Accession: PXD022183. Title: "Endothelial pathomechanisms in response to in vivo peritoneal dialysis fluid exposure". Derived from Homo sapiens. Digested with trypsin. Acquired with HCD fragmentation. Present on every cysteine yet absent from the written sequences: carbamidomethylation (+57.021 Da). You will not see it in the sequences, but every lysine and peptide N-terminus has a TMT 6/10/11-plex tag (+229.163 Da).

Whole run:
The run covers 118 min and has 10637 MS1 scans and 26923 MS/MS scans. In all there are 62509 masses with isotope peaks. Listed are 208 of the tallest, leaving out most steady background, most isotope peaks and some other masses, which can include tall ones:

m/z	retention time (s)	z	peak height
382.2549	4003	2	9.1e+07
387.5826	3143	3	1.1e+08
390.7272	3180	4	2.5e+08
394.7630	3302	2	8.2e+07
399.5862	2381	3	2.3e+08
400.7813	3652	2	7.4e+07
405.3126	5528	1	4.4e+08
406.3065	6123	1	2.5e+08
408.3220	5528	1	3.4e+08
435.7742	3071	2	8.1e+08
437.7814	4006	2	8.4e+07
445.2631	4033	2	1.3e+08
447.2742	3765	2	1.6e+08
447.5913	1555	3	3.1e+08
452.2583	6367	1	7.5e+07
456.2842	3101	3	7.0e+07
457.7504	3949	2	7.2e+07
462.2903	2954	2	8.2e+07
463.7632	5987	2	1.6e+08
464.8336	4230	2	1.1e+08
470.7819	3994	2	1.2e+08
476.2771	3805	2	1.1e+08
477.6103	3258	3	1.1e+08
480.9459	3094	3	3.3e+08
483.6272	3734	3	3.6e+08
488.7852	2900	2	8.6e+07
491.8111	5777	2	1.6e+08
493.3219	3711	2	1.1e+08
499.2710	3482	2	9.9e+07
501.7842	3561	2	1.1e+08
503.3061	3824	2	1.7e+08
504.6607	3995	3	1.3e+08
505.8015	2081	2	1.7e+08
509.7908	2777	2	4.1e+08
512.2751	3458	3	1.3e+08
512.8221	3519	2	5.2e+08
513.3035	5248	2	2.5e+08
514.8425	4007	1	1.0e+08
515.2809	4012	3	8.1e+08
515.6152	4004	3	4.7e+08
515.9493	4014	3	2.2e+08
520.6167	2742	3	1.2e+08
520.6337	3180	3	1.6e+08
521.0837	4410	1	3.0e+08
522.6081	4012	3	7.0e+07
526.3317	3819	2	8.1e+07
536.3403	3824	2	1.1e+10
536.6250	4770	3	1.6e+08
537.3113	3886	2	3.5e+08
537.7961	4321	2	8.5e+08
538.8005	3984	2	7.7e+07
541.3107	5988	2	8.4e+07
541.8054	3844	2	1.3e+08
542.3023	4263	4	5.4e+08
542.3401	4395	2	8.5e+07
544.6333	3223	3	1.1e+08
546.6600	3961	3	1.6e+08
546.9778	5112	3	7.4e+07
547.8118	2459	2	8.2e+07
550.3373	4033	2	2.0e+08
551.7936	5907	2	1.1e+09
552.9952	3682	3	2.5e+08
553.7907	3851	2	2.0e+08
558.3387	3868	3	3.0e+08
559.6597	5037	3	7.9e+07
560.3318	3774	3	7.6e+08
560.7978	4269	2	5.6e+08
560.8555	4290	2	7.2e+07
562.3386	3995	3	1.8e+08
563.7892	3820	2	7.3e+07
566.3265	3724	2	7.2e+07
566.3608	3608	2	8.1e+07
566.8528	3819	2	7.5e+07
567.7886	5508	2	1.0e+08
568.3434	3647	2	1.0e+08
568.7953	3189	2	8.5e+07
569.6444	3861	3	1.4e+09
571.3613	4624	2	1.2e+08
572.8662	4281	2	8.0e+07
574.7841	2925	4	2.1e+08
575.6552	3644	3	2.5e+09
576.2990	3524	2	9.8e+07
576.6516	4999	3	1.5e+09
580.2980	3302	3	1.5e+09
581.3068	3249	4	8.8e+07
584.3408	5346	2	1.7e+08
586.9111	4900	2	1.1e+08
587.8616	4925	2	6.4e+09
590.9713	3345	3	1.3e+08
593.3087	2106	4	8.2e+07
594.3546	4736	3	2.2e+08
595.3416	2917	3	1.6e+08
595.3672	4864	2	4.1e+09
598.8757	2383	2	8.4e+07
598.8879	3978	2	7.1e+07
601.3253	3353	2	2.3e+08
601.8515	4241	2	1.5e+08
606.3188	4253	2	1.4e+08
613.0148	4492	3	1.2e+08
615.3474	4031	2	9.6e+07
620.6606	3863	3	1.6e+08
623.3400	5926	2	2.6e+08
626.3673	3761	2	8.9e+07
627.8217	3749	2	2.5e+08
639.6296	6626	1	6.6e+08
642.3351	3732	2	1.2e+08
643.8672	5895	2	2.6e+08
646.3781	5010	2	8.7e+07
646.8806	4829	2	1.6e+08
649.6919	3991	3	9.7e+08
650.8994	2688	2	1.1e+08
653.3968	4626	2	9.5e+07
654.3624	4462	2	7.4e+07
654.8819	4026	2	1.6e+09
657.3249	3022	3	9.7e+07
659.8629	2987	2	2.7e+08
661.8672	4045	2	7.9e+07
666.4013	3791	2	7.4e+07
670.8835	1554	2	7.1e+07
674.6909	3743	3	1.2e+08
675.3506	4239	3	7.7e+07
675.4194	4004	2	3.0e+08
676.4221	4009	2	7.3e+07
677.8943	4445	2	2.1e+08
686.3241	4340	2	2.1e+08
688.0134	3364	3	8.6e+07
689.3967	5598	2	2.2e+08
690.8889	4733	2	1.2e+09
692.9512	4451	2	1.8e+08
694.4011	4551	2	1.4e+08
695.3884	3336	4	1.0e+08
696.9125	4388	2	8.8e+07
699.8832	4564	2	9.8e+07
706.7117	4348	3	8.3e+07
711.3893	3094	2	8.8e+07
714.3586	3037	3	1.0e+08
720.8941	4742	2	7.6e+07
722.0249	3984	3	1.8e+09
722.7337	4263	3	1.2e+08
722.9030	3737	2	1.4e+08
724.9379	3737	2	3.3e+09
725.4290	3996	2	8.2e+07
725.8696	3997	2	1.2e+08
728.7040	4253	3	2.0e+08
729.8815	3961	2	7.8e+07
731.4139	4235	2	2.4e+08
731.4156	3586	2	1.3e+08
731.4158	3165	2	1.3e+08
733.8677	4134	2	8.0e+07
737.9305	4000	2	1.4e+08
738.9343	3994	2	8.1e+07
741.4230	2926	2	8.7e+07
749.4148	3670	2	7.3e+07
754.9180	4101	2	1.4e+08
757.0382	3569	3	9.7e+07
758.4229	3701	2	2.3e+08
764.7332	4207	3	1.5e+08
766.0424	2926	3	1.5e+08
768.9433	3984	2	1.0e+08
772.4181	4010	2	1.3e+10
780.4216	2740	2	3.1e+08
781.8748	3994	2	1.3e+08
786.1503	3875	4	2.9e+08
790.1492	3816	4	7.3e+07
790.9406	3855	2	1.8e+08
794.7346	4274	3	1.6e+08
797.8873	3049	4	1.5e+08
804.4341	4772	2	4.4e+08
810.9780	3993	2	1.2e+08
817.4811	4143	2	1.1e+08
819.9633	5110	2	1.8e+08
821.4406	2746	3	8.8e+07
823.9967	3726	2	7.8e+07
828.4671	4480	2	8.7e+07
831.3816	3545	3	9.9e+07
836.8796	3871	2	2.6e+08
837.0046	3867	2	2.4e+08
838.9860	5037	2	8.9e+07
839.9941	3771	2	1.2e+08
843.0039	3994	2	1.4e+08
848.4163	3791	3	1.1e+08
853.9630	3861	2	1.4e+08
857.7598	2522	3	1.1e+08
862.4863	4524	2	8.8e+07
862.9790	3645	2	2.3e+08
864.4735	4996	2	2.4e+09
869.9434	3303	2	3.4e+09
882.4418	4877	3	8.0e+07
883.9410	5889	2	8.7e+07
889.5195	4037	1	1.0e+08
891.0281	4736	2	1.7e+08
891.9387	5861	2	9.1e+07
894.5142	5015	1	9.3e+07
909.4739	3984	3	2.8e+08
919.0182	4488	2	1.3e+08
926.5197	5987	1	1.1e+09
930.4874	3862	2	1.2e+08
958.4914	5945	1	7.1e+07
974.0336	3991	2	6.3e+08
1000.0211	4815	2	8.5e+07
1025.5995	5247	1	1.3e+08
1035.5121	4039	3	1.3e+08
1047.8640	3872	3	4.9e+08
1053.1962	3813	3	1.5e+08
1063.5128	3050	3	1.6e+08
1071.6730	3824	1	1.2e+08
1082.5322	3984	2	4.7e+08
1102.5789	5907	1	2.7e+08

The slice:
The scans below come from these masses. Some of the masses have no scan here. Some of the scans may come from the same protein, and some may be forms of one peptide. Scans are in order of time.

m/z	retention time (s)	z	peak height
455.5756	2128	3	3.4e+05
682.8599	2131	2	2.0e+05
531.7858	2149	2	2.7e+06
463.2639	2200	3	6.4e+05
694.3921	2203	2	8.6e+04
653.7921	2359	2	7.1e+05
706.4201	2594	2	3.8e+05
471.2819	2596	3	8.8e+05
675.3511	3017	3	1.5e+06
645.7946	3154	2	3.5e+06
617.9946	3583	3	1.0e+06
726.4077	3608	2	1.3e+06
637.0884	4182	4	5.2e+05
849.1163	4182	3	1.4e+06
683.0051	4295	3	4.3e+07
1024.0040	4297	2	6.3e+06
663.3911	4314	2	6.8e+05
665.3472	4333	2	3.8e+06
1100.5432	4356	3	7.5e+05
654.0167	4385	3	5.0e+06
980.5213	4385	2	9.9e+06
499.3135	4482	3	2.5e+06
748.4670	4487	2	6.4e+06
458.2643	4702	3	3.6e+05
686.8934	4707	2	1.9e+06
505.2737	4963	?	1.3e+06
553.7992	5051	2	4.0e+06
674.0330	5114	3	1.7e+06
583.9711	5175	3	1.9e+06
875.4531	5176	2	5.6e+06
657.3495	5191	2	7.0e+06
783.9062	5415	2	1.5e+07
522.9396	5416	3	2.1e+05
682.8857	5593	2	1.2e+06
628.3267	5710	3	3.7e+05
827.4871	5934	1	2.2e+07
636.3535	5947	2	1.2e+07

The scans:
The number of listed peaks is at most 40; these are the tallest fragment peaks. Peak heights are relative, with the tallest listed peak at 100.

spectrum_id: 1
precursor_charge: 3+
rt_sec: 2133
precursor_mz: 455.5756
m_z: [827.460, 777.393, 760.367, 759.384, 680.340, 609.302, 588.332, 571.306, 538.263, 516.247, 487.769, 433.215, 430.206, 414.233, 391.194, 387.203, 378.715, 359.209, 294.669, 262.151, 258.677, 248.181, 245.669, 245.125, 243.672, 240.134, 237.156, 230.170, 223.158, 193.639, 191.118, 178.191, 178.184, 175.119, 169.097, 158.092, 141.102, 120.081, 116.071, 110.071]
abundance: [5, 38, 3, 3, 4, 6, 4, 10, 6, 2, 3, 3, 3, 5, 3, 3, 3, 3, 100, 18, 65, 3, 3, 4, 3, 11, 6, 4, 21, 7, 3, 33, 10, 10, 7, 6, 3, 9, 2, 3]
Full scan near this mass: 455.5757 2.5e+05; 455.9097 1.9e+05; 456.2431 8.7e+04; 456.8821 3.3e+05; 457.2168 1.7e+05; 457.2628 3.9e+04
Best candidate: RSDPAAFESR
Chance of being right: 0.99
Explained peaks: {"b3²⁺": 294.669, "y7": 777.393, "y2": 262.151, "int. PAA": 240.134, "y1": 175.119, "b3-NH3": 571.306, "Imm-F": 120.081, "b1²⁺": 193.639, "int. PA": 169.097, "y4": 538.263, "y5": 609.302, "y1-NH3": 158.092, "b2²⁺": 237.156, "b6²⁺": 414.233, "b6": 827.460, "y6": 680.340, "cleaved tag": 230.170, "y2-NH3": 245.125, "b3": 588.332, "y7-H2O": 759.384, "y7-NH3": 760.367, "b5²⁺": 378.715, "y3": 391.194, "b7²⁺": 487.769, "int. PAAF": 387.203, "int. PA-CO": 141.102, "int. PAAFE": 516.247}

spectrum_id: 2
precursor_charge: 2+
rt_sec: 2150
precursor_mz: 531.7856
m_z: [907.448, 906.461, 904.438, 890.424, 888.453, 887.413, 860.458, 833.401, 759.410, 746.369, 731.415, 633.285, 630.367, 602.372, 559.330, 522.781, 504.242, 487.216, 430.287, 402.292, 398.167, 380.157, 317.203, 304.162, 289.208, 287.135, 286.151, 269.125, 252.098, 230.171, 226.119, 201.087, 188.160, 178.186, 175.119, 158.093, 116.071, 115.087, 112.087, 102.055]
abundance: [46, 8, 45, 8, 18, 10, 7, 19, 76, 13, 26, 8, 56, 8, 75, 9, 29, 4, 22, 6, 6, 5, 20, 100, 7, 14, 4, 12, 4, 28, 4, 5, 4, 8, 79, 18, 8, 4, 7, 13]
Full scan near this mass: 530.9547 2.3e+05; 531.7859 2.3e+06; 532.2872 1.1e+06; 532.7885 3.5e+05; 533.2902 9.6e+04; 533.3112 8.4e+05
Best candidate: SLEAEER
Chance of being right: 0.99
Explained peaks: {"y2": 304.162, "y1": 175.119, "b5": 759.410, "b3": 559.330, "b4": 630.367, "y4": 504.242, "cleaved tag": 230.171, "a5": 731.415, "b2": 430.287, "b1": 317.203, "y1-NH3": 158.093, "b6": 888.453, "y2-NH3": 287.135, "Imm-E": 102.055, "y6": 746.369, "prec-H2O²⁺": 522.781, "a4": 602.372, "y5": 633.285, "a6": 860.458, "a1": 289.208, "Imm-R-NH3": 112.087, "a2": 402.292, "int. EA": 201.087, "y4-NH3": 487.216, "y2-H2O": 286.151}

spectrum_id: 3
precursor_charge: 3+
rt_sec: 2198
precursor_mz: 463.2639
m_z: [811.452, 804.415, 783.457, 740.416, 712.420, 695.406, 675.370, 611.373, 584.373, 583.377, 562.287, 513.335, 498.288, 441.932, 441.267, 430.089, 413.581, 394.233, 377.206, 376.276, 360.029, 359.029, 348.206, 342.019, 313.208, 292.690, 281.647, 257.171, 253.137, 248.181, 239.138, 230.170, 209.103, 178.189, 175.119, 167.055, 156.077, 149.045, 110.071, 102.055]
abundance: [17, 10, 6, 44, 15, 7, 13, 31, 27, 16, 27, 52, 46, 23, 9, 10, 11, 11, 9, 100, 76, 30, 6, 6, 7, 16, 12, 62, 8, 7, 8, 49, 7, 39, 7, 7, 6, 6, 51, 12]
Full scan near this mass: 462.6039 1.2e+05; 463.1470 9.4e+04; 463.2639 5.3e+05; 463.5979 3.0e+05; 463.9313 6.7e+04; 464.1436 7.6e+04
Best candidate: M[+15.9949]QGLEAHK
Chance of being right: 0.99
Explained peaks: {"y1": 376.276, "y2²⁺": 257.171, "y2": 513.335, "Imm-H": 110.071, "cleaved tag": 230.170, "b3-CH4SO": 498.288, "b5-CH4SO": 740.416, "b4-CH4SO": 611.373, "y3": 584.373, "b3": 562.287, "prec-CH4SO³⁺": 441.932, "b6-CH4SO": 811.452, "y3²⁺": 292.690, "b4": 675.370, "Imm-E": 102.055, "b5": 804.415, "b2-CH4SO": 441.267, "b1": 377.206, "y4-H2O": 695.406, "int. AH": 209.103, "y4-H2O²⁺": 348.206}

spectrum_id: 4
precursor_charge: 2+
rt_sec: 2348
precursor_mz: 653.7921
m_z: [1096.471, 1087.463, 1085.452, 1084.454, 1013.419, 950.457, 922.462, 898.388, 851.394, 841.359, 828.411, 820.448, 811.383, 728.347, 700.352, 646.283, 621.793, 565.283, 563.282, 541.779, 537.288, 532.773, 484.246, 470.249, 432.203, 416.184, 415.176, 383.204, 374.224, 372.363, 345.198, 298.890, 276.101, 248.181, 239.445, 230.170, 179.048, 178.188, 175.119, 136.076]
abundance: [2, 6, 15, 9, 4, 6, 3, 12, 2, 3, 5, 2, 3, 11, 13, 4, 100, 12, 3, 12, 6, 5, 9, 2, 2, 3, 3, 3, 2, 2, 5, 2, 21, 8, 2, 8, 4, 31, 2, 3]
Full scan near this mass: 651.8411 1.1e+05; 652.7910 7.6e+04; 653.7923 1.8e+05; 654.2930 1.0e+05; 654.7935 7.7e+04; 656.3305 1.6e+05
Best candidate: DGYYM[+15.9949]RPC
Chance of being right: 0.99
Explained peaks: {"prec-CH4SO²⁺": 621.793, "y2": 276.101, "a4": 700.352, "b3": 565.283, "y7-CH4SO": 898.388, "b4": 728.347, "cleaved tag": 230.170, "a3": 537.288, "b1": 345.198, "y1": 179.048, "y3-NH3": 415.176, "Imm-Y": 136.076, "b5-CH4SO": 811.383, "y3": 432.203, "a2": 374.224}

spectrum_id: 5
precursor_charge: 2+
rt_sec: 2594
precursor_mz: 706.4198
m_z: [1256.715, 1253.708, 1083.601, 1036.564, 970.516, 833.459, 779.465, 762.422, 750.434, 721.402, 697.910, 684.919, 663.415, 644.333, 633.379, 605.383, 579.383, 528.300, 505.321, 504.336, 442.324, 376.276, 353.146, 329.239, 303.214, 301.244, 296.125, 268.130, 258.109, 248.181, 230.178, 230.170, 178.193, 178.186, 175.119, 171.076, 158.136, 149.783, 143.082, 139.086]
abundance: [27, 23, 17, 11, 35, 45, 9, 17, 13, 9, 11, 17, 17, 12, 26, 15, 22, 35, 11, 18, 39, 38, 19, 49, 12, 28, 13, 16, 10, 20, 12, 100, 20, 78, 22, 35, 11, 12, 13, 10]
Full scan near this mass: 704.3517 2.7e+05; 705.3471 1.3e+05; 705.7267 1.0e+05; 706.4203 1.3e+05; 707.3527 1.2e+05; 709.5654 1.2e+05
Best candidate: VLHAEQEK
Chance of being right: 0.99
Explained peaks: {"cleaved tag": 230.170, "b1": 329.239, "y5": 833.459, "b2": 442.324, "y1": 376.276, "y6": 970.516, "a1": 301.244, "y3": 633.379, "b3": 579.383, "y7": 1083.601, "y4": 762.422, "y2": 505.321, "b7": 1036.564, "prec-NH3²⁺": 697.910, "b5": 779.465}

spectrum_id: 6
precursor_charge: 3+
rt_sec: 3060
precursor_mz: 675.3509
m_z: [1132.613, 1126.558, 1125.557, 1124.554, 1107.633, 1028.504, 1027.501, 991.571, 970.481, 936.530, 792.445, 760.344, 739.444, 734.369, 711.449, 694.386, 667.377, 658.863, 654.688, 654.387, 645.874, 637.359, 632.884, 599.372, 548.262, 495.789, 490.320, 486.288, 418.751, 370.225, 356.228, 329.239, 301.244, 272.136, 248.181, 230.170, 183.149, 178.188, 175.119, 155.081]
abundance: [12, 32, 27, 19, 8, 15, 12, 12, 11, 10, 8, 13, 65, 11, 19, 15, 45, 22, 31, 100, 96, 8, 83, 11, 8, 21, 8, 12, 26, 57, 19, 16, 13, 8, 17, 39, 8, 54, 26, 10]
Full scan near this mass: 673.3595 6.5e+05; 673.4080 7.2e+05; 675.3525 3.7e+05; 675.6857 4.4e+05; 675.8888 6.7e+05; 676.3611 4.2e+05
Best candidate: unknown

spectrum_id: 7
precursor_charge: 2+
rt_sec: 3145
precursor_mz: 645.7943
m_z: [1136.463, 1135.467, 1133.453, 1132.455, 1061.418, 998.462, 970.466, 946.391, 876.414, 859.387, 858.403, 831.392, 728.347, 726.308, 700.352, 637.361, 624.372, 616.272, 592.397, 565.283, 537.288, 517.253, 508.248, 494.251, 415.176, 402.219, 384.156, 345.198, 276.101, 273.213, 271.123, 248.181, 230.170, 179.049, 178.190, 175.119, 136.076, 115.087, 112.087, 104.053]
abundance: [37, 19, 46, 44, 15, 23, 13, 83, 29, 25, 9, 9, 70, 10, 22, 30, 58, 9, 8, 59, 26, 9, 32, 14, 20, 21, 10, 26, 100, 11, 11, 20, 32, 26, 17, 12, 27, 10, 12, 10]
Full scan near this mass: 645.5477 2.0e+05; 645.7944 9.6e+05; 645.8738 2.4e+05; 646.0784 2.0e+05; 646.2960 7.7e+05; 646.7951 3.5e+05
Relative to scan 4, this peptide measures about 16.00 Da lighter. Shared peaks include scan 4's b1, b3, b4, y1 and y2.
Best candidate: DGYYMRPC
Chance of being right: 0.99
Explained peaks: {"y2": 276.101, "y7": 946.391, "b4": 728.347, "b3": 565.283, "b6²⁺": 508.248, "cleaved tag": 230.170, "Imm-Y": 136.076, "b1": 345.198, "a3": 537.288, "y1": 179.049, "b5": 859.387, "b6-NH3": 998.462, "a4": 700.352, "b2": 402.219, "y3-NH3": 415.176, "Imm-R-NH3": 112.087, "Imm-M": 104.053, "y5": 726.308, "int. GYY": 384.156, "a5": 831.392}

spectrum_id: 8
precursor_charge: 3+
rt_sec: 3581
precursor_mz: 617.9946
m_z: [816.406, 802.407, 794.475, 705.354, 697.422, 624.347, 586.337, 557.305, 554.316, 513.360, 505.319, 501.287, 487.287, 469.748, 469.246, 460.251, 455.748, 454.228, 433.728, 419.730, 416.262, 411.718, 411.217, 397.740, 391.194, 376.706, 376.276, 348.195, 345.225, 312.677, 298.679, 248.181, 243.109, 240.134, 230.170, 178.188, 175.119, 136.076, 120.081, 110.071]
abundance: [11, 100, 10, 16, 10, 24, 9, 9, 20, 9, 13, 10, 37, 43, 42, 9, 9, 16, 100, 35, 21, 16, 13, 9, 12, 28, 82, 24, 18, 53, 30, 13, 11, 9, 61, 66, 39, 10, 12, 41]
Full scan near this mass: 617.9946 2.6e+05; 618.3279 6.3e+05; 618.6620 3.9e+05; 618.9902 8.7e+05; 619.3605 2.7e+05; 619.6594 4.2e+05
Best candidate: WAHAGNAIPSSDQIR
Chance of being right: 0.99
Explained peaks: {"y7": 802.407, "b6²⁺": 433.728, "cleaved tag": 230.170, "b3²⁺": 312.677, "b7²⁺+i": 469.748, "b7²⁺": 469.246, "Imm-H": 110.071, "y1": 175.119, "b2": 487.287, "b5²⁺": 376.706, "b3": 624.347, "b4²⁺": 348.195, "y3": 416.262, "y6": 705.354, "int. AGN": 243.109}

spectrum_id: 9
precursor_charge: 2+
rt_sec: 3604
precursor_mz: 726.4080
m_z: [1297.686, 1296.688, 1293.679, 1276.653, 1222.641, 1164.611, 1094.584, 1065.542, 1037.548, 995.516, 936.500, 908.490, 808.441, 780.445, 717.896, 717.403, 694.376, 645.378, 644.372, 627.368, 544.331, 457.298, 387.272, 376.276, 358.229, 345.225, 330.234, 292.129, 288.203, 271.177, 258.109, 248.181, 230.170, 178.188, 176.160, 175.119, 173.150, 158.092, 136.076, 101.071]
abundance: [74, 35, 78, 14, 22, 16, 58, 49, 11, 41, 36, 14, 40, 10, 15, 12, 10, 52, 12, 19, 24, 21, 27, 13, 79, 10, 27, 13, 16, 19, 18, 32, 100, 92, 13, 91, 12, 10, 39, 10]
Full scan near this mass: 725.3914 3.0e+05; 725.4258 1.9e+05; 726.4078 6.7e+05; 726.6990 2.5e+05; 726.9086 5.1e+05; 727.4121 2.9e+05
Best candidate: QVSTYQEVIR
Chance of being right: 0.99
Explained peaks: {"cleaved tag": 230.170, "y1": 175.119, "b1": 358.229, "y9": 1094.584, "b4": 645.378, "b7": 1065.542, "y8": 995.516, "b5": 808.441, "Imm-Y": 136.076, "b6": 936.500, "a1": 330.234, "y3": 387.272, "b3": 544.331, "b2": 457.298, "b4-H2O": 627.368, "y2-NH3": 271.177, "int. QE": 258.109, "b8": 1164.611, "y2": 288.203, "prec-NH3²⁺": 717.896, "y7": 908.490, "int. YQ": 292.129, "prec-H2O²⁺": 717.403, "y5": 644.372, "a7": 1037.548, "y1-NH3": 158.092, "a5": 780.445, "Imm-Q": 101.071}

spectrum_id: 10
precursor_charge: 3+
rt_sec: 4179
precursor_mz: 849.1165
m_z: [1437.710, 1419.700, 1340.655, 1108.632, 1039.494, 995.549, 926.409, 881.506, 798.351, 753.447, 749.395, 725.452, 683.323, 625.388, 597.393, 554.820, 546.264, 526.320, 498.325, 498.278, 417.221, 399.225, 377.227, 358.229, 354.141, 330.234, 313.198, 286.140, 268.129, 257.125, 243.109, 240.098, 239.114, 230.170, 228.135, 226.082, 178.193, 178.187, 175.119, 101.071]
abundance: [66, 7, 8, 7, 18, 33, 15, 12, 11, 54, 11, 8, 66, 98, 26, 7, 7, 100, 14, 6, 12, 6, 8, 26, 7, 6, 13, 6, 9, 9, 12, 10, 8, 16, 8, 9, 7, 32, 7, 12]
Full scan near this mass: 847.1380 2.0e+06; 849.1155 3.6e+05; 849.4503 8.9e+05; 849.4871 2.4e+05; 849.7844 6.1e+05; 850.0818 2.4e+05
Best candidate: GAPAVQQNIPSTLLQDHENQR
Chance of being right: 0.99
Explained peaks: {"b4": 526.320, "b5": 625.388, "y12": 1437.710, "y5": 683.323, "b6": 753.447, "b8": 995.549, "b2": 358.229, "a5": 597.393, "y8": 1039.494, "cleaved tag": 230.170, "y7": 926.409, "a4": 498.325, "y3": 417.221, "Imm-Q": 101.071, "b7": 881.506, "int. QN": 243.109, "y6": 798.351, "int. PST-H2O": 268.129, "int. QQ": 257.125, "y11": 1340.655, "int. VQ": 228.135, "a6": 725.452, "y12-H2O": 1419.700, "y1": 175.119, "b9": 1108.632, "y4": 546.264, "int. IPST": 399.225, "a2": 330.234, "int. PST": 286.140}

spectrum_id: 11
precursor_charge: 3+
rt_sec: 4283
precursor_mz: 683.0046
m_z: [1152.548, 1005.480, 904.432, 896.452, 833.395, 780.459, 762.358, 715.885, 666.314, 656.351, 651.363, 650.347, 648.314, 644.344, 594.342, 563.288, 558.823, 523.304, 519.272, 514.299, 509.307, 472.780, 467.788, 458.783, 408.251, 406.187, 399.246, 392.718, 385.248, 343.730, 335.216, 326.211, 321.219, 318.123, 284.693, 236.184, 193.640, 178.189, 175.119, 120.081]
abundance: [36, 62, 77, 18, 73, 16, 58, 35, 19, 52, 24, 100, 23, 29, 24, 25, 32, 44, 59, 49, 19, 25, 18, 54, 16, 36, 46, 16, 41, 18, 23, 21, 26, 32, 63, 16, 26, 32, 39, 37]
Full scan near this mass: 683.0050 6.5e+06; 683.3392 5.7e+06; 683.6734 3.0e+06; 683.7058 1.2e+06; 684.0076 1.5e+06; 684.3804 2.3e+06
Best candidate: RLS[+79.9663]TQFTAANELACR
Chance of being right: 0.98
Explained peaks: {"prec-H3PO4³⁺": 650.347, "y8": 904.432, "y7": 833.395, "b3-H3PO4²⁺": 284.693, "y9": 1005.480, "y4": 519.272, "y6": 762.358, "b5-H3PO4²⁺": 399.246, "b7-H3PO4²⁺": 523.304, "y1": 175.119, "Imm-F": 120.081, "y10": 1152.548, "y3": 406.187, "b11-H3PO4²⁺": 715.885, "y2-NH3": 318.123, "b8-H3PO4²⁺": 558.823, "b1²⁺": 193.640, "b7-H2O²⁺": 563.288, "b6-H3PO4²⁺": 472.780, "b9-H3PO4²⁺": 594.342, "b10-H3PO4²⁺": 651.363, "b4-H3PO4²⁺": 335.216, "y5": 648.314}

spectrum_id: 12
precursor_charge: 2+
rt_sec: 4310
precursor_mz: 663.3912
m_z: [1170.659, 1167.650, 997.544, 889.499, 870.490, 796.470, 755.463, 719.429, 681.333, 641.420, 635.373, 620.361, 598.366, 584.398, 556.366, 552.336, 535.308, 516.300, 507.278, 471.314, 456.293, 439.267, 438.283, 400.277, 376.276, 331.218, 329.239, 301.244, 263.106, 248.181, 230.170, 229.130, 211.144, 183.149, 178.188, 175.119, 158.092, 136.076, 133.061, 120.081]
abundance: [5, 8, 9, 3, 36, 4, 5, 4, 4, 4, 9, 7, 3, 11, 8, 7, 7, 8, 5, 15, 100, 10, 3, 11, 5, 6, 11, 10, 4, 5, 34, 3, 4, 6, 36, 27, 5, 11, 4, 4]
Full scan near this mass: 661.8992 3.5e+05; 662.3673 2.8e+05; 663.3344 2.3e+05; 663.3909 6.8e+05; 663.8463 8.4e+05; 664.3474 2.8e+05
Best candidate: VAALGNDPLAR
Chance of being right: 0.99
Explained peaks: {"y4": 456.293, "b7": 870.490, "cleaved tag": 230.170, "y1": 175.119, "b3": 471.314, "b1": 329.239, "b2": 400.277, "b4": 584.398, "a1": 301.244, "y4-NH3": 439.267, "y10": 997.544, "int. PL-CO": 183.149, "b6": 755.463, "y1-NH3": 158.092, "int. PL": 211.144, "b5": 641.420, "y4-H2O": 438.283, "y2-NH3": 229.130}

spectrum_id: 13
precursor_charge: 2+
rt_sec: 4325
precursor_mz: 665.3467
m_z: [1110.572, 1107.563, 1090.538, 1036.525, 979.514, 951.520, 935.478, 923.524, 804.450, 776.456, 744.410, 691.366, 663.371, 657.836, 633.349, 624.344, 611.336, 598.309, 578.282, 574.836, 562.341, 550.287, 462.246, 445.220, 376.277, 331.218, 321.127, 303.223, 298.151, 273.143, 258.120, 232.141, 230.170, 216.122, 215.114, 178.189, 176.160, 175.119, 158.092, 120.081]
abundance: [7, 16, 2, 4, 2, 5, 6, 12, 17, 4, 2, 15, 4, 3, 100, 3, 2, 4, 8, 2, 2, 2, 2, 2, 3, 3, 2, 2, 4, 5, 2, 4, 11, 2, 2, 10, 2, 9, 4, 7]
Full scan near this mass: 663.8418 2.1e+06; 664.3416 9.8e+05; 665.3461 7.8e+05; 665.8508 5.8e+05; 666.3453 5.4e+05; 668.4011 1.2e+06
Best candidate: TSCLLFM[+15.9949]GR
Chance of being right: 0.99
Explained peaks: {"prec-CH4SO²⁺": 633.349, "b5": 804.450, "b4": 691.366, "a6": 923.524, "cleaved tag": 230.170, "y1": 175.119, "b3": 578.282, "Imm-F": 120.081, "y8-CH4SO": 935.478, "b6": 951.520, "a4": 663.371, "y2": 232.141, "y1-NH3": 158.092, "a5": 776.456, "b1": 331.218, "y4-CH4SO": 462.246, "y2-NH3": 215.114, "a3": 550.287, "a1": 303.223}

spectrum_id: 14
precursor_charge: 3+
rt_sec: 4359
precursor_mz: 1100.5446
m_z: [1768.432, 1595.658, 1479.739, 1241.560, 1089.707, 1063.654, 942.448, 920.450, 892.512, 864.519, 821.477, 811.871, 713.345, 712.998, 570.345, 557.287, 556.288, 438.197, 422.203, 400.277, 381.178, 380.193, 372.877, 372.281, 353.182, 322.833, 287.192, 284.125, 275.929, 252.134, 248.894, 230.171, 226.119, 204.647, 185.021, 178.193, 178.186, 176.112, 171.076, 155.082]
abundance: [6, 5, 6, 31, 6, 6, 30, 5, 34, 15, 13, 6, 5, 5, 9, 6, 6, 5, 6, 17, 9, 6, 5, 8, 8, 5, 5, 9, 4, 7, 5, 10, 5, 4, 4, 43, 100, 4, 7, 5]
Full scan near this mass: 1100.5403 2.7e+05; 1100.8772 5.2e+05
Best candidate: unassigned

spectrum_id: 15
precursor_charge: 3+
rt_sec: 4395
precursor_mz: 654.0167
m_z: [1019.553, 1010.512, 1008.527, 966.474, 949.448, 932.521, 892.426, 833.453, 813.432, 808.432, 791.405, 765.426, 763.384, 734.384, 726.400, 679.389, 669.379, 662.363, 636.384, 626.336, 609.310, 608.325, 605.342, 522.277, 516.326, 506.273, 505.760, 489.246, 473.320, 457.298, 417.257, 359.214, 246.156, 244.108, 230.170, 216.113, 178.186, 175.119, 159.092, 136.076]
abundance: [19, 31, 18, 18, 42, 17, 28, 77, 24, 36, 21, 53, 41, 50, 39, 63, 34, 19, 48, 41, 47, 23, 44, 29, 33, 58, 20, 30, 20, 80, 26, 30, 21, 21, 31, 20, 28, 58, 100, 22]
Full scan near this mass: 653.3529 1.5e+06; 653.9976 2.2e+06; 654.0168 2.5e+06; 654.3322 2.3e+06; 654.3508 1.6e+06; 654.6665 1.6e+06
Best candidate: INPDGSQSVVEVPYAR
Chance of being right: 0.99
Explained peaks: {"b2": 457.298, "y7": 833.453, "y4": 506.273, "y1": 175.119, "y6": 734.384, "y11-NH3²⁺": 609.310, "y5": 605.342, "b5": 726.400, "b4": 669.379, "b8-H2O": 1010.512, "cleaved tag": 230.170, "y4-NH3": 489.246, "b6": 813.432, "Imm-Y": 136.076, "y2": 246.156, "y9": 1019.553, "y8": 932.521}

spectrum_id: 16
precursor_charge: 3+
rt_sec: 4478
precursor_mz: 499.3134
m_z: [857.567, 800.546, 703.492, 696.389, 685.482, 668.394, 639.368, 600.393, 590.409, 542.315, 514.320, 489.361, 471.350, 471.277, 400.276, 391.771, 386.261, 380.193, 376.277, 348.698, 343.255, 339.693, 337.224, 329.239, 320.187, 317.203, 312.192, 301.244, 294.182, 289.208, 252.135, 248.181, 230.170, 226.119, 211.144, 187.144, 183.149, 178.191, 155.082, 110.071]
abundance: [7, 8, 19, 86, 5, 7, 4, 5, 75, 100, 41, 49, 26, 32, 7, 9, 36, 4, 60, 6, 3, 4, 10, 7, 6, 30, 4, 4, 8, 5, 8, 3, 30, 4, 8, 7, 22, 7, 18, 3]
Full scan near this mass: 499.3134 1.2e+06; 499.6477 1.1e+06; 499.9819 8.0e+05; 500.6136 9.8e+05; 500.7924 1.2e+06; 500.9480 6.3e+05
Best candidate: SPGAPGPLTLK
Chance of being right: 0.99
Explained peaks: {"b4": 542.315, "b6": 696.389, "y3": 590.409, "y1": 376.277, "y2": 489.361, "a4": 514.320, "a2": 386.261, "b3": 471.277, "cleaved tag": 230.170, "b1": 317.203, "y2-H2O": 471.350, "int. PL-CO": 183.149, "y4": 703.492, "int. PG": 155.082, "y5-H2O²⁺": 391.771, "y5": 800.546, "int. PLT-H2O": 294.182, "int. PL": 211.144, "int. PGP": 252.135, "y6": 857.567, "a6": 668.394, "y4-H2O": 685.482, "a1": 289.208, "int. PGAPG": 380.193, "int. PGA": 226.119, "int. PLT": 312.192, "b5": 639.368}

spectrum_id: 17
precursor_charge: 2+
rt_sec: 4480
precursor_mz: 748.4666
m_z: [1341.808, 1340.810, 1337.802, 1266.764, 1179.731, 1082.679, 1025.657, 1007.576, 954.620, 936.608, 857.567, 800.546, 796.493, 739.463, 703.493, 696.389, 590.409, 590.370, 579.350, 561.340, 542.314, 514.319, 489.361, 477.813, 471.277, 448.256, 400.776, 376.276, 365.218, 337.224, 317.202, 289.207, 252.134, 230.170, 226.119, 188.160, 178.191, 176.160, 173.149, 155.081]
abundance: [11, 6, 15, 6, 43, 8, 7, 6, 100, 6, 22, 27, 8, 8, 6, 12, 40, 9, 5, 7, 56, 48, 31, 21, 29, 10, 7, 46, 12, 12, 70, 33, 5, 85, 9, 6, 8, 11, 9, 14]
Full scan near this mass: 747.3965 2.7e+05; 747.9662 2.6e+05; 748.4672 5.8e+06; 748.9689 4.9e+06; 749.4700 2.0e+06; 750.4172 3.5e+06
Same neutral mass as scan 16, at another charge and at about the same time. The peaks in common include scan 16's b4, b6, y1, y2, y3, y4, y5 and y6.
Best candidate: SPGAPGPLTLK
Chance of being right: 0.99
Explained peaks: {"y7": 954.620, "cleaved tag": 230.170, "b1": 317.202, "b4": 542.314, "a4": 514.319, "y1": 376.276, "y10": 1179.731, "y3": 590.409, "a1": 289.207, "y2": 489.361, "b3": 471.277, "y5": 800.546, "y6": 857.567, "y7²⁺": 477.813, "int. PG": 155.081, "b6": 696.389, "int. PGPL": 365.218, "y10²⁺": 590.370, "int. PGA": 226.119, "prec-H2O²⁺": 739.463, "y9": 1082.679, "y5²⁺": 400.776, "y8": 1025.657, "y7-H2O": 936.608, "b9": 1007.576, "y4": 703.493, "int. PGPLTL": 579.350, "int. PGP": 252.134}

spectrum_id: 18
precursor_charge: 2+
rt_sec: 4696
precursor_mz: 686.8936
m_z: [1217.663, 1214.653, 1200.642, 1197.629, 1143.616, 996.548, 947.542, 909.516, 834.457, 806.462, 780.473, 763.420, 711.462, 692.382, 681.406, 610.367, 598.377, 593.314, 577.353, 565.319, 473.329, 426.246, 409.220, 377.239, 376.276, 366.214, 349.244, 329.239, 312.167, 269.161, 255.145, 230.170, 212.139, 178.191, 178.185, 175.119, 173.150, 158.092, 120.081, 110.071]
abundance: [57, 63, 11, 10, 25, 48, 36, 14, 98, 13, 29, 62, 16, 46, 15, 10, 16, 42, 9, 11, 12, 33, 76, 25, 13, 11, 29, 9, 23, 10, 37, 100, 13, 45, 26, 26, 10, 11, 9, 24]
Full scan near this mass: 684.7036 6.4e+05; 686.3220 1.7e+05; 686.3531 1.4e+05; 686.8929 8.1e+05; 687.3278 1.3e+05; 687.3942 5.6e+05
Best candidate: FSEVAALPGPR
Chance of being right: 0.99
Explained peaks: {"cleaved tag": 230.170, "b6": 834.457, "y4-NH3": 409.220, "b5": 763.420, "y10": 996.548, "b4": 692.382, "b3": 593.314, "y2-NH3": 255.145, "b7": 947.542, "y4": 426.246, "y8": 780.473, "a1": 349.244, "y1": 175.119, "b1": 377.239, "y3-NH3": 312.167, "y7": 681.406, "y9": 909.516, "a6": 806.462, "a3": 565.319, "y1-NH3": 158.092, "y6": 610.367, "Imm-F": 120.081}

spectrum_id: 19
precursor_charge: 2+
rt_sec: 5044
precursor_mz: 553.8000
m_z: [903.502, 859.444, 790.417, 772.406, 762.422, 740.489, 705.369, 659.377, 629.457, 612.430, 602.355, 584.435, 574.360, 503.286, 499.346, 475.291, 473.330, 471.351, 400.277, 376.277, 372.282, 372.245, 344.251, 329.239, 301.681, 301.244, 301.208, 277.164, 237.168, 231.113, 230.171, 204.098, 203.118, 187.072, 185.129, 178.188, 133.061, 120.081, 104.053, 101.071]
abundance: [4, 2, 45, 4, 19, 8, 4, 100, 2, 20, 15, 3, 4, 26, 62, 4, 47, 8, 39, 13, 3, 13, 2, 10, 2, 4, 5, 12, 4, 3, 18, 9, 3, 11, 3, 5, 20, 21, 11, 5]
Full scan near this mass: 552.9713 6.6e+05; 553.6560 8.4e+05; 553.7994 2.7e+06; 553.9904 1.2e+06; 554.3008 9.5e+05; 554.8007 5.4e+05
Best candidate: AAMVGMLAN
Chance of being right: 0.99
Explained peaks: {"b5": 659.377, "b6": 790.417, "b3": 503.286, "y1": 133.061, "a6": 762.422, "cleaved tag": 230.171, "b4": 602.355, "b2": 372.245, "y2-NH3": 187.072, "Imm-M": 104.053, "y2": 204.098, "b1": 301.208, "b7": 903.502, "a3": 475.291, "b6-H2O": 772.406, "a4": 574.360, "int. LA": 185.129, "a2": 344.251}

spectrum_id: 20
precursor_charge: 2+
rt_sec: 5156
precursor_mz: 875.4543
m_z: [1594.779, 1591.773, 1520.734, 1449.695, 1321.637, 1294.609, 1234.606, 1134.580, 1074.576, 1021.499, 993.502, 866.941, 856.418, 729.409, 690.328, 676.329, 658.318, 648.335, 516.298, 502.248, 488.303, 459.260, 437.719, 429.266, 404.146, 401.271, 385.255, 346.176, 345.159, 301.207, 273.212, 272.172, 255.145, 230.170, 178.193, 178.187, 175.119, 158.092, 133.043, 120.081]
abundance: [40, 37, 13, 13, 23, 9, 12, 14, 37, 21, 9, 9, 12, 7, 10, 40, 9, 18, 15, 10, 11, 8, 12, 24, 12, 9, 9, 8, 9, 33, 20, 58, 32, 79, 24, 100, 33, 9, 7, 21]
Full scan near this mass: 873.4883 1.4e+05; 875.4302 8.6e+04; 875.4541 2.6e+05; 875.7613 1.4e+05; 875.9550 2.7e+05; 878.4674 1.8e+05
Best candidate: AQSCPTFLCALPR
Chance of being right: 0.99
Explained peaks: {"cleaved tag": 230.170, "y2": 272.172, "b4": 676.329, "y9": 1074.576, "y1": 175.119, "b1": 301.207, "y2-NH3": 255.145, "b2": 429.266, "y11": 1321.637, "Imm-F": 120.081, "b7": 1021.499, "a1": 273.212, "a4": 648.335, "b3": 516.298, "b8": 1134.580, "y12": 1449.695, "b6-H2O": 856.418, "y10": 1234.606, "a3": 488.303, "int. PTFLCA": 690.328, "a7": 993.502, "y3": 385.255, "prec-NH3²⁺": 866.941, "b9": 1294.609, "int. LCA": 345.159, "a2": 401.271, "b4-H2O": 658.318, "y1-NH3": 158.092, "int. PTFL": 459.260, "int. PTF": 346.176, "y6": 729.409, "Imm-C(cam)": 133.043}

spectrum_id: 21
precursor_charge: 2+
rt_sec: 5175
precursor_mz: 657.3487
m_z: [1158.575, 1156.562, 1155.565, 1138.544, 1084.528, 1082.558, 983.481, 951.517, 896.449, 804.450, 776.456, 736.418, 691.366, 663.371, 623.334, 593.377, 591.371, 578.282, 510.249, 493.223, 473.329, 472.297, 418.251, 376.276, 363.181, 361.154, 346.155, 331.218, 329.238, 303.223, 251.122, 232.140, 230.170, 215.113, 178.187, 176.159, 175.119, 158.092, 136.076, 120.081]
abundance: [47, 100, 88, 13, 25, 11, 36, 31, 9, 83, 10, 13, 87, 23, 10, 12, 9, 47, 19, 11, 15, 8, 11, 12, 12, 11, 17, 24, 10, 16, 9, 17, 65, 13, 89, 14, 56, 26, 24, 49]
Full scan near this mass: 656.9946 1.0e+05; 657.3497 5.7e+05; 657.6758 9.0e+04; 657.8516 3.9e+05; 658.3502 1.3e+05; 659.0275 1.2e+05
Compared with scan 13, this peptide measures about 16.00 Da lighter. Shared peaks include scan 13's b1, b3, b4, b5, b6, y1 and y2.
Best candidate: TSCLLFMGR
Chance of being right: 0.99
Explained peaks: {"b4": 691.366, "b5": 804.450, "cleaved tag": 230.170, "y1": 175.119, "Imm-F": 120.081, "b3": 578.282, "y8": 983.481, "b6": 951.517, "y1-NH3": 158.092, "b1": 331.218, "a4": 663.371, "y4": 510.249, "y3-NH3": 346.155, "y2": 232.140, "a1": 303.223, "y6": 736.418, "y2-NH3": 215.113, "y3": 363.181, "int. SCL": 361.154, "y4-NH3": 493.223, "b2": 418.251, "b7": 1082.558, "a5": 776.456, "y5": 623.334, "y7": 896.449}

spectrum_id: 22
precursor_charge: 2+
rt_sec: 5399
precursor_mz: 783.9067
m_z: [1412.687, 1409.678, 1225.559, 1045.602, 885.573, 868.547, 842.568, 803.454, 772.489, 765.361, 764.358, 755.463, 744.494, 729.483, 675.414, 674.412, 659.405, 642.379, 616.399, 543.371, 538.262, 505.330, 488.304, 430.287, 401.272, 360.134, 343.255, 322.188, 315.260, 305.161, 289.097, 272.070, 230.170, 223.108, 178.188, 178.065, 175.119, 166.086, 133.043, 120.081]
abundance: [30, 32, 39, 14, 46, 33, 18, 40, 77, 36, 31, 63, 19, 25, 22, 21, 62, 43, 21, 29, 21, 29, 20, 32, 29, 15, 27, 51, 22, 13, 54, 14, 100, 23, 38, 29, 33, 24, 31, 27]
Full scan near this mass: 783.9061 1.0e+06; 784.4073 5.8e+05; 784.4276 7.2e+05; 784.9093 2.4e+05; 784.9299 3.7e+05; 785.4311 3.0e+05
Best candidate: LSLMEPESEFR
Chance of being right: 0.99
Explained peaks: {"cleaved tag": 230.170, "y2": 322.188, "b5": 803.454, "y1": 175.119, "b2": 430.287, "y6": 764.358, "b3": 543.371, "Imm-F": 120.081, "b1": 343.255, "a1": 315.260, "b4": 674.412, "y4": 538.262, "y2-NH3": 305.161}

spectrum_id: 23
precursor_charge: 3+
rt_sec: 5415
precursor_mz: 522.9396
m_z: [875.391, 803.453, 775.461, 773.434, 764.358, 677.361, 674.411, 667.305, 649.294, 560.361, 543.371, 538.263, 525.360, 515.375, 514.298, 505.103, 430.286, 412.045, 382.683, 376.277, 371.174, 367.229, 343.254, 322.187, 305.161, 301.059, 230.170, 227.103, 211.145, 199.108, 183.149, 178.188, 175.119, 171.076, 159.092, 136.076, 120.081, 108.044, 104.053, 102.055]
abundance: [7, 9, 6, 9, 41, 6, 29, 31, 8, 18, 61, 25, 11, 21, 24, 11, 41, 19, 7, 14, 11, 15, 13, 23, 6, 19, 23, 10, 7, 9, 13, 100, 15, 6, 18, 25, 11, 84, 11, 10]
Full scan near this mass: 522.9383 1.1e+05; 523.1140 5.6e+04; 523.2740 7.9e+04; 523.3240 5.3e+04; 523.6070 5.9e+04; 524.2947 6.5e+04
Same neutral mass as scan 22, at another charge and at about the same time. Shared peaks include scan 22's b2, b3, b4, b5, y1, y2, y4 and y6.
Best candidate: LSLMEPESEFR
Chance of being right: 0.99
Explained peaks: {"b3": 543.371, "b2": 430.286, "y6": 764.358, "y5": 667.305, "b4": 674.411, "y4": 538.263, "y2": 322.187, "cleaved tag": 230.170, "a3": 515.375, "y1": 175.119, "b1": 343.254, "Imm-M": 104.053, "b3-H2O": 525.360, "Imm-F": 120.081, "int. EP": 227.103, "Imm-E": 102.055, "int. EP-CO": 199.108, "b5": 803.453, "y5-H2O": 649.294, "y7-H2O": 875.391, "y6²⁺": 382.683, "a5": 775.461, "y2-NH3": 305.161}

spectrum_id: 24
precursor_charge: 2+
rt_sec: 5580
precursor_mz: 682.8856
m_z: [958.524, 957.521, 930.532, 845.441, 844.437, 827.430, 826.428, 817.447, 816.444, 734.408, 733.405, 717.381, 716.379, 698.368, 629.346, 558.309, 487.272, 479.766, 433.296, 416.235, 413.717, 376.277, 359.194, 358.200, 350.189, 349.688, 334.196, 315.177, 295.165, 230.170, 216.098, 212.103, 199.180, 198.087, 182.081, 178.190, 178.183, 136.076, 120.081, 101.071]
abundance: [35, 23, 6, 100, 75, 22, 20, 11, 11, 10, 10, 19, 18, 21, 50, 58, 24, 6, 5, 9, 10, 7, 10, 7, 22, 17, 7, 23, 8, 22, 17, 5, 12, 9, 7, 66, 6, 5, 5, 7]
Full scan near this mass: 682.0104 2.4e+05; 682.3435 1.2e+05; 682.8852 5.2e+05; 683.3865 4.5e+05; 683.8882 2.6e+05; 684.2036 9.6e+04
Best candidate: GEAAASQLILY
Chance of being right: 0.99
Explained peaks: {"b7": 844.437, "b4": 558.309, "b5": 629.346, "b3": 487.272, "b8": 957.521, "cleaved tag": 230.170, "b6-H2O": 698.368, "b7-H2O": 826.428, "b6": 716.379, "a7+i": 817.447, "a7": 816.444, "b2": 416.235, "y2": 295.165, "y1": 182.081, "Imm-Q": 101.071, "Imm-Y": 136.076}

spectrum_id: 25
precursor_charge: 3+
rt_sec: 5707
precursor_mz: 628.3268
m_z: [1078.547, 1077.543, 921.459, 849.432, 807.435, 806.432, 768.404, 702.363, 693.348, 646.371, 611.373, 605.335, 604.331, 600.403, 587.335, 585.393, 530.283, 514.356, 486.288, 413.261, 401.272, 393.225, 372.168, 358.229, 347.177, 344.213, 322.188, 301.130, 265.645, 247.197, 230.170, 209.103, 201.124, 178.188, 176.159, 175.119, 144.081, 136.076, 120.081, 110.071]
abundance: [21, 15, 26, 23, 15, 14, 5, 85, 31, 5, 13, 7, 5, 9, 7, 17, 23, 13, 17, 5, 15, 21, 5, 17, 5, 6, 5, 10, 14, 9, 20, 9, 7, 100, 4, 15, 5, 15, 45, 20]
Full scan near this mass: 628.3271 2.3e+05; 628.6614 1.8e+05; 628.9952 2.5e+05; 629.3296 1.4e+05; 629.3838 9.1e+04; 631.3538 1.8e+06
Best candidate: QQTDFLDIYHAFR
Chance of being right: 0.99
Explained peaks: {"b4": 702.363, "Imm-F": 120.081, "y5": 693.348, "y7": 921.459, "y4": 530.283, "b5": 849.432, "y3": 393.225, "cleaved tag": 230.170, "Imm-H": 110.071, "b2": 486.288, "b1": 358.229, "y1": 175.119, "b7": 1077.543, "Imm-Y": 136.076, "y6": 806.432, "y4²⁺": 265.645, "int. YH": 301.130, "int. HA": 209.103, "b3": 587.335, "y2": 322.188, "y5²⁺": 347.177, "int. YHA": 372.168}

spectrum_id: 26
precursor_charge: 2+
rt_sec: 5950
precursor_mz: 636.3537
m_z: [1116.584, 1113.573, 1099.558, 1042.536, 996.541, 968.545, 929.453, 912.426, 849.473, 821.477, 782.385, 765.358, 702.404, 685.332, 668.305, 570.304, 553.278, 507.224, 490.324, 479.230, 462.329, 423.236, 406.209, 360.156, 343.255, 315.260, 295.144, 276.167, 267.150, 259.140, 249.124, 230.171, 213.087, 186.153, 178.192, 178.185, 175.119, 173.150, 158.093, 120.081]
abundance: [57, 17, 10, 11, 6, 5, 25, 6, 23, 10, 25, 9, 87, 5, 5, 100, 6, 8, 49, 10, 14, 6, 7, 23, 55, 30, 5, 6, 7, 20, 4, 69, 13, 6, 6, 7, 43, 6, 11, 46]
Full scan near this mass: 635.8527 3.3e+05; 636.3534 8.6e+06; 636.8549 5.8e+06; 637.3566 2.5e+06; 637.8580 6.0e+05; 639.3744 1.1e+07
Best candidate: LFPDFFTR
Chance of being right: 0.99
Explained peaks: {"y4": 570.304, "b4": 702.404, "cleaved tag": 230.171, "b1": 343.255, "b2": 490.324, "Imm-F": 120.081, "y1": 175.119, "a1": 315.260, "y6": 782.385, "y7": 929.453, "b5": 849.473, "int. FPD": 360.156, "y2-NH3": 259.140, "a2": 462.329, "int. PD": 213.087, "y1-NH3": 158.093, "a5": 821.477, "y6-NH3": 765.358, "int. FPDF": 507.224, "y3-NH3": 406.209, "int. FF-CO": 267.150, "y2": 276.167, "y3": 423.236, "b6": 996.541, "y4-NH3": 553.278, "y7-NH3": 912.426, "y5": 685.332, "a6": 968.545, "int. FF": 295.144, "y5-NH3": 668.305, "int. FT": 249.124}

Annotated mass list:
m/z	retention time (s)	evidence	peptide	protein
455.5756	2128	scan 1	RSDPAAFESR	ATPAF1
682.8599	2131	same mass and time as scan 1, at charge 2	RSDPAAFESR	ATPAF1
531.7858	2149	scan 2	SLEAEER	LAMB1
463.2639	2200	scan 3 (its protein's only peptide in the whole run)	M[+15.9949]QGLEAHK	SLC25A1 (rests on one peptide)
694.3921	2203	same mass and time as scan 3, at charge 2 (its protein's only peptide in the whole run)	M[+15.9949]QGLEAHK	SLC25A1 (rests on one peptide)
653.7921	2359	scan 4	DGYYM[+15.9949]RPC	ALDH9A1
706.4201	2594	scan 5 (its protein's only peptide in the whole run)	VLHAEQEK	FKBP15 (rests on one peptide)
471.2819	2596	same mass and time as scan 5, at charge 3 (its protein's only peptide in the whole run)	VLHAEQEK	FKBP15 (rests on one peptide)
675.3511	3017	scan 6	unknown	-
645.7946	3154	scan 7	DGYYMRPC	ALDH9A1
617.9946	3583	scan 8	WAHAGNAIPSSDQIR	LMAN1
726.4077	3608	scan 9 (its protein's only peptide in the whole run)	QVSTYQEVIR	SGCE (rests on one peptide)
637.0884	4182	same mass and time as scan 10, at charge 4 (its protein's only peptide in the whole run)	GAPAVQQNIPSTLLQDHENQR	WAS (rests on one peptide)
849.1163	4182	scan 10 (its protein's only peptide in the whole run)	GAPAVQQNIPSTLLQDHENQR	WAS (rests on one peptide)
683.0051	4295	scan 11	RLS[+79.9663]TQFTAANELACR	PLIN1
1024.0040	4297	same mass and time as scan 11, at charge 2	RLS[+79.9663]TQFTAANELACR	PLIN1
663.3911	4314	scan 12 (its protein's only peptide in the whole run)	VAALGNDPLAR	ATN1 (rests on one peptide)
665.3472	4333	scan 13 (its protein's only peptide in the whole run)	TSCLLFM[+15.9949]GR	SERPIND1 (rests on one peptide)
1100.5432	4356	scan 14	unknown	-
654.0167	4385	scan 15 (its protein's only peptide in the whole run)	INPDGSQSVVEVPYAR	CNPY2 (rests on one peptide)
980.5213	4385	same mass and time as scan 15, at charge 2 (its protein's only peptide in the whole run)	INPDGSQSVVEVPYAR	CNPY2 (rests on one peptide)
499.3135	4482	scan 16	SPGAPGPLTLK	ZYX
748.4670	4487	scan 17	SPGAPGPLTLK	ZYX
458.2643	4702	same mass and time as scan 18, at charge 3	FSEVAALPGPR	PLIN1
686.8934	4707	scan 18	FSEVAALPGPR	PLIN1
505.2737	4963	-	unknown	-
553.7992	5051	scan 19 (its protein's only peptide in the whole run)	AAMVGMLAN	AGT (rests on one peptide)
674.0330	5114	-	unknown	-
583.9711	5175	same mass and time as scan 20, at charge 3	AQSCPTFLCALPR	ATPAF1
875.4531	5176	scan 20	AQSCPTFLCALPR	ATPAF1
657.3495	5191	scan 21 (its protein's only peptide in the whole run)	TSCLLFMGR	SERPIND1 (rests on one peptide)
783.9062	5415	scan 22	LSLMEPESEFR	PLIN1
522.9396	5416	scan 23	LSLMEPESEFR	PLIN1
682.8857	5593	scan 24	GEAAASQLILY	ATPAF1
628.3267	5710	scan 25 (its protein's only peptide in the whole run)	QQTDFLDIYHAFR	LETMD1 (rests on one peptide)
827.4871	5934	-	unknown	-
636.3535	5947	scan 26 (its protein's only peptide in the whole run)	LFPDFFTR	PRTN3 (rests on one peptide)

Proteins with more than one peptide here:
- Scans 1, 20 and 24: 3 peptides of ATP synthase mitochondrial F1 complex assembly factor 1 (ATPAF1, Q5TC12). These scans cover residues 89-98, 191-203 and 231-241 of its 328 residues.
- Scans 11, 18, 22 and 23: 3 peptides of Perilipin-1 (PLIN1, O60240). These scans cover residues 79-93, 319-329 and 407-417 of its 522 residues.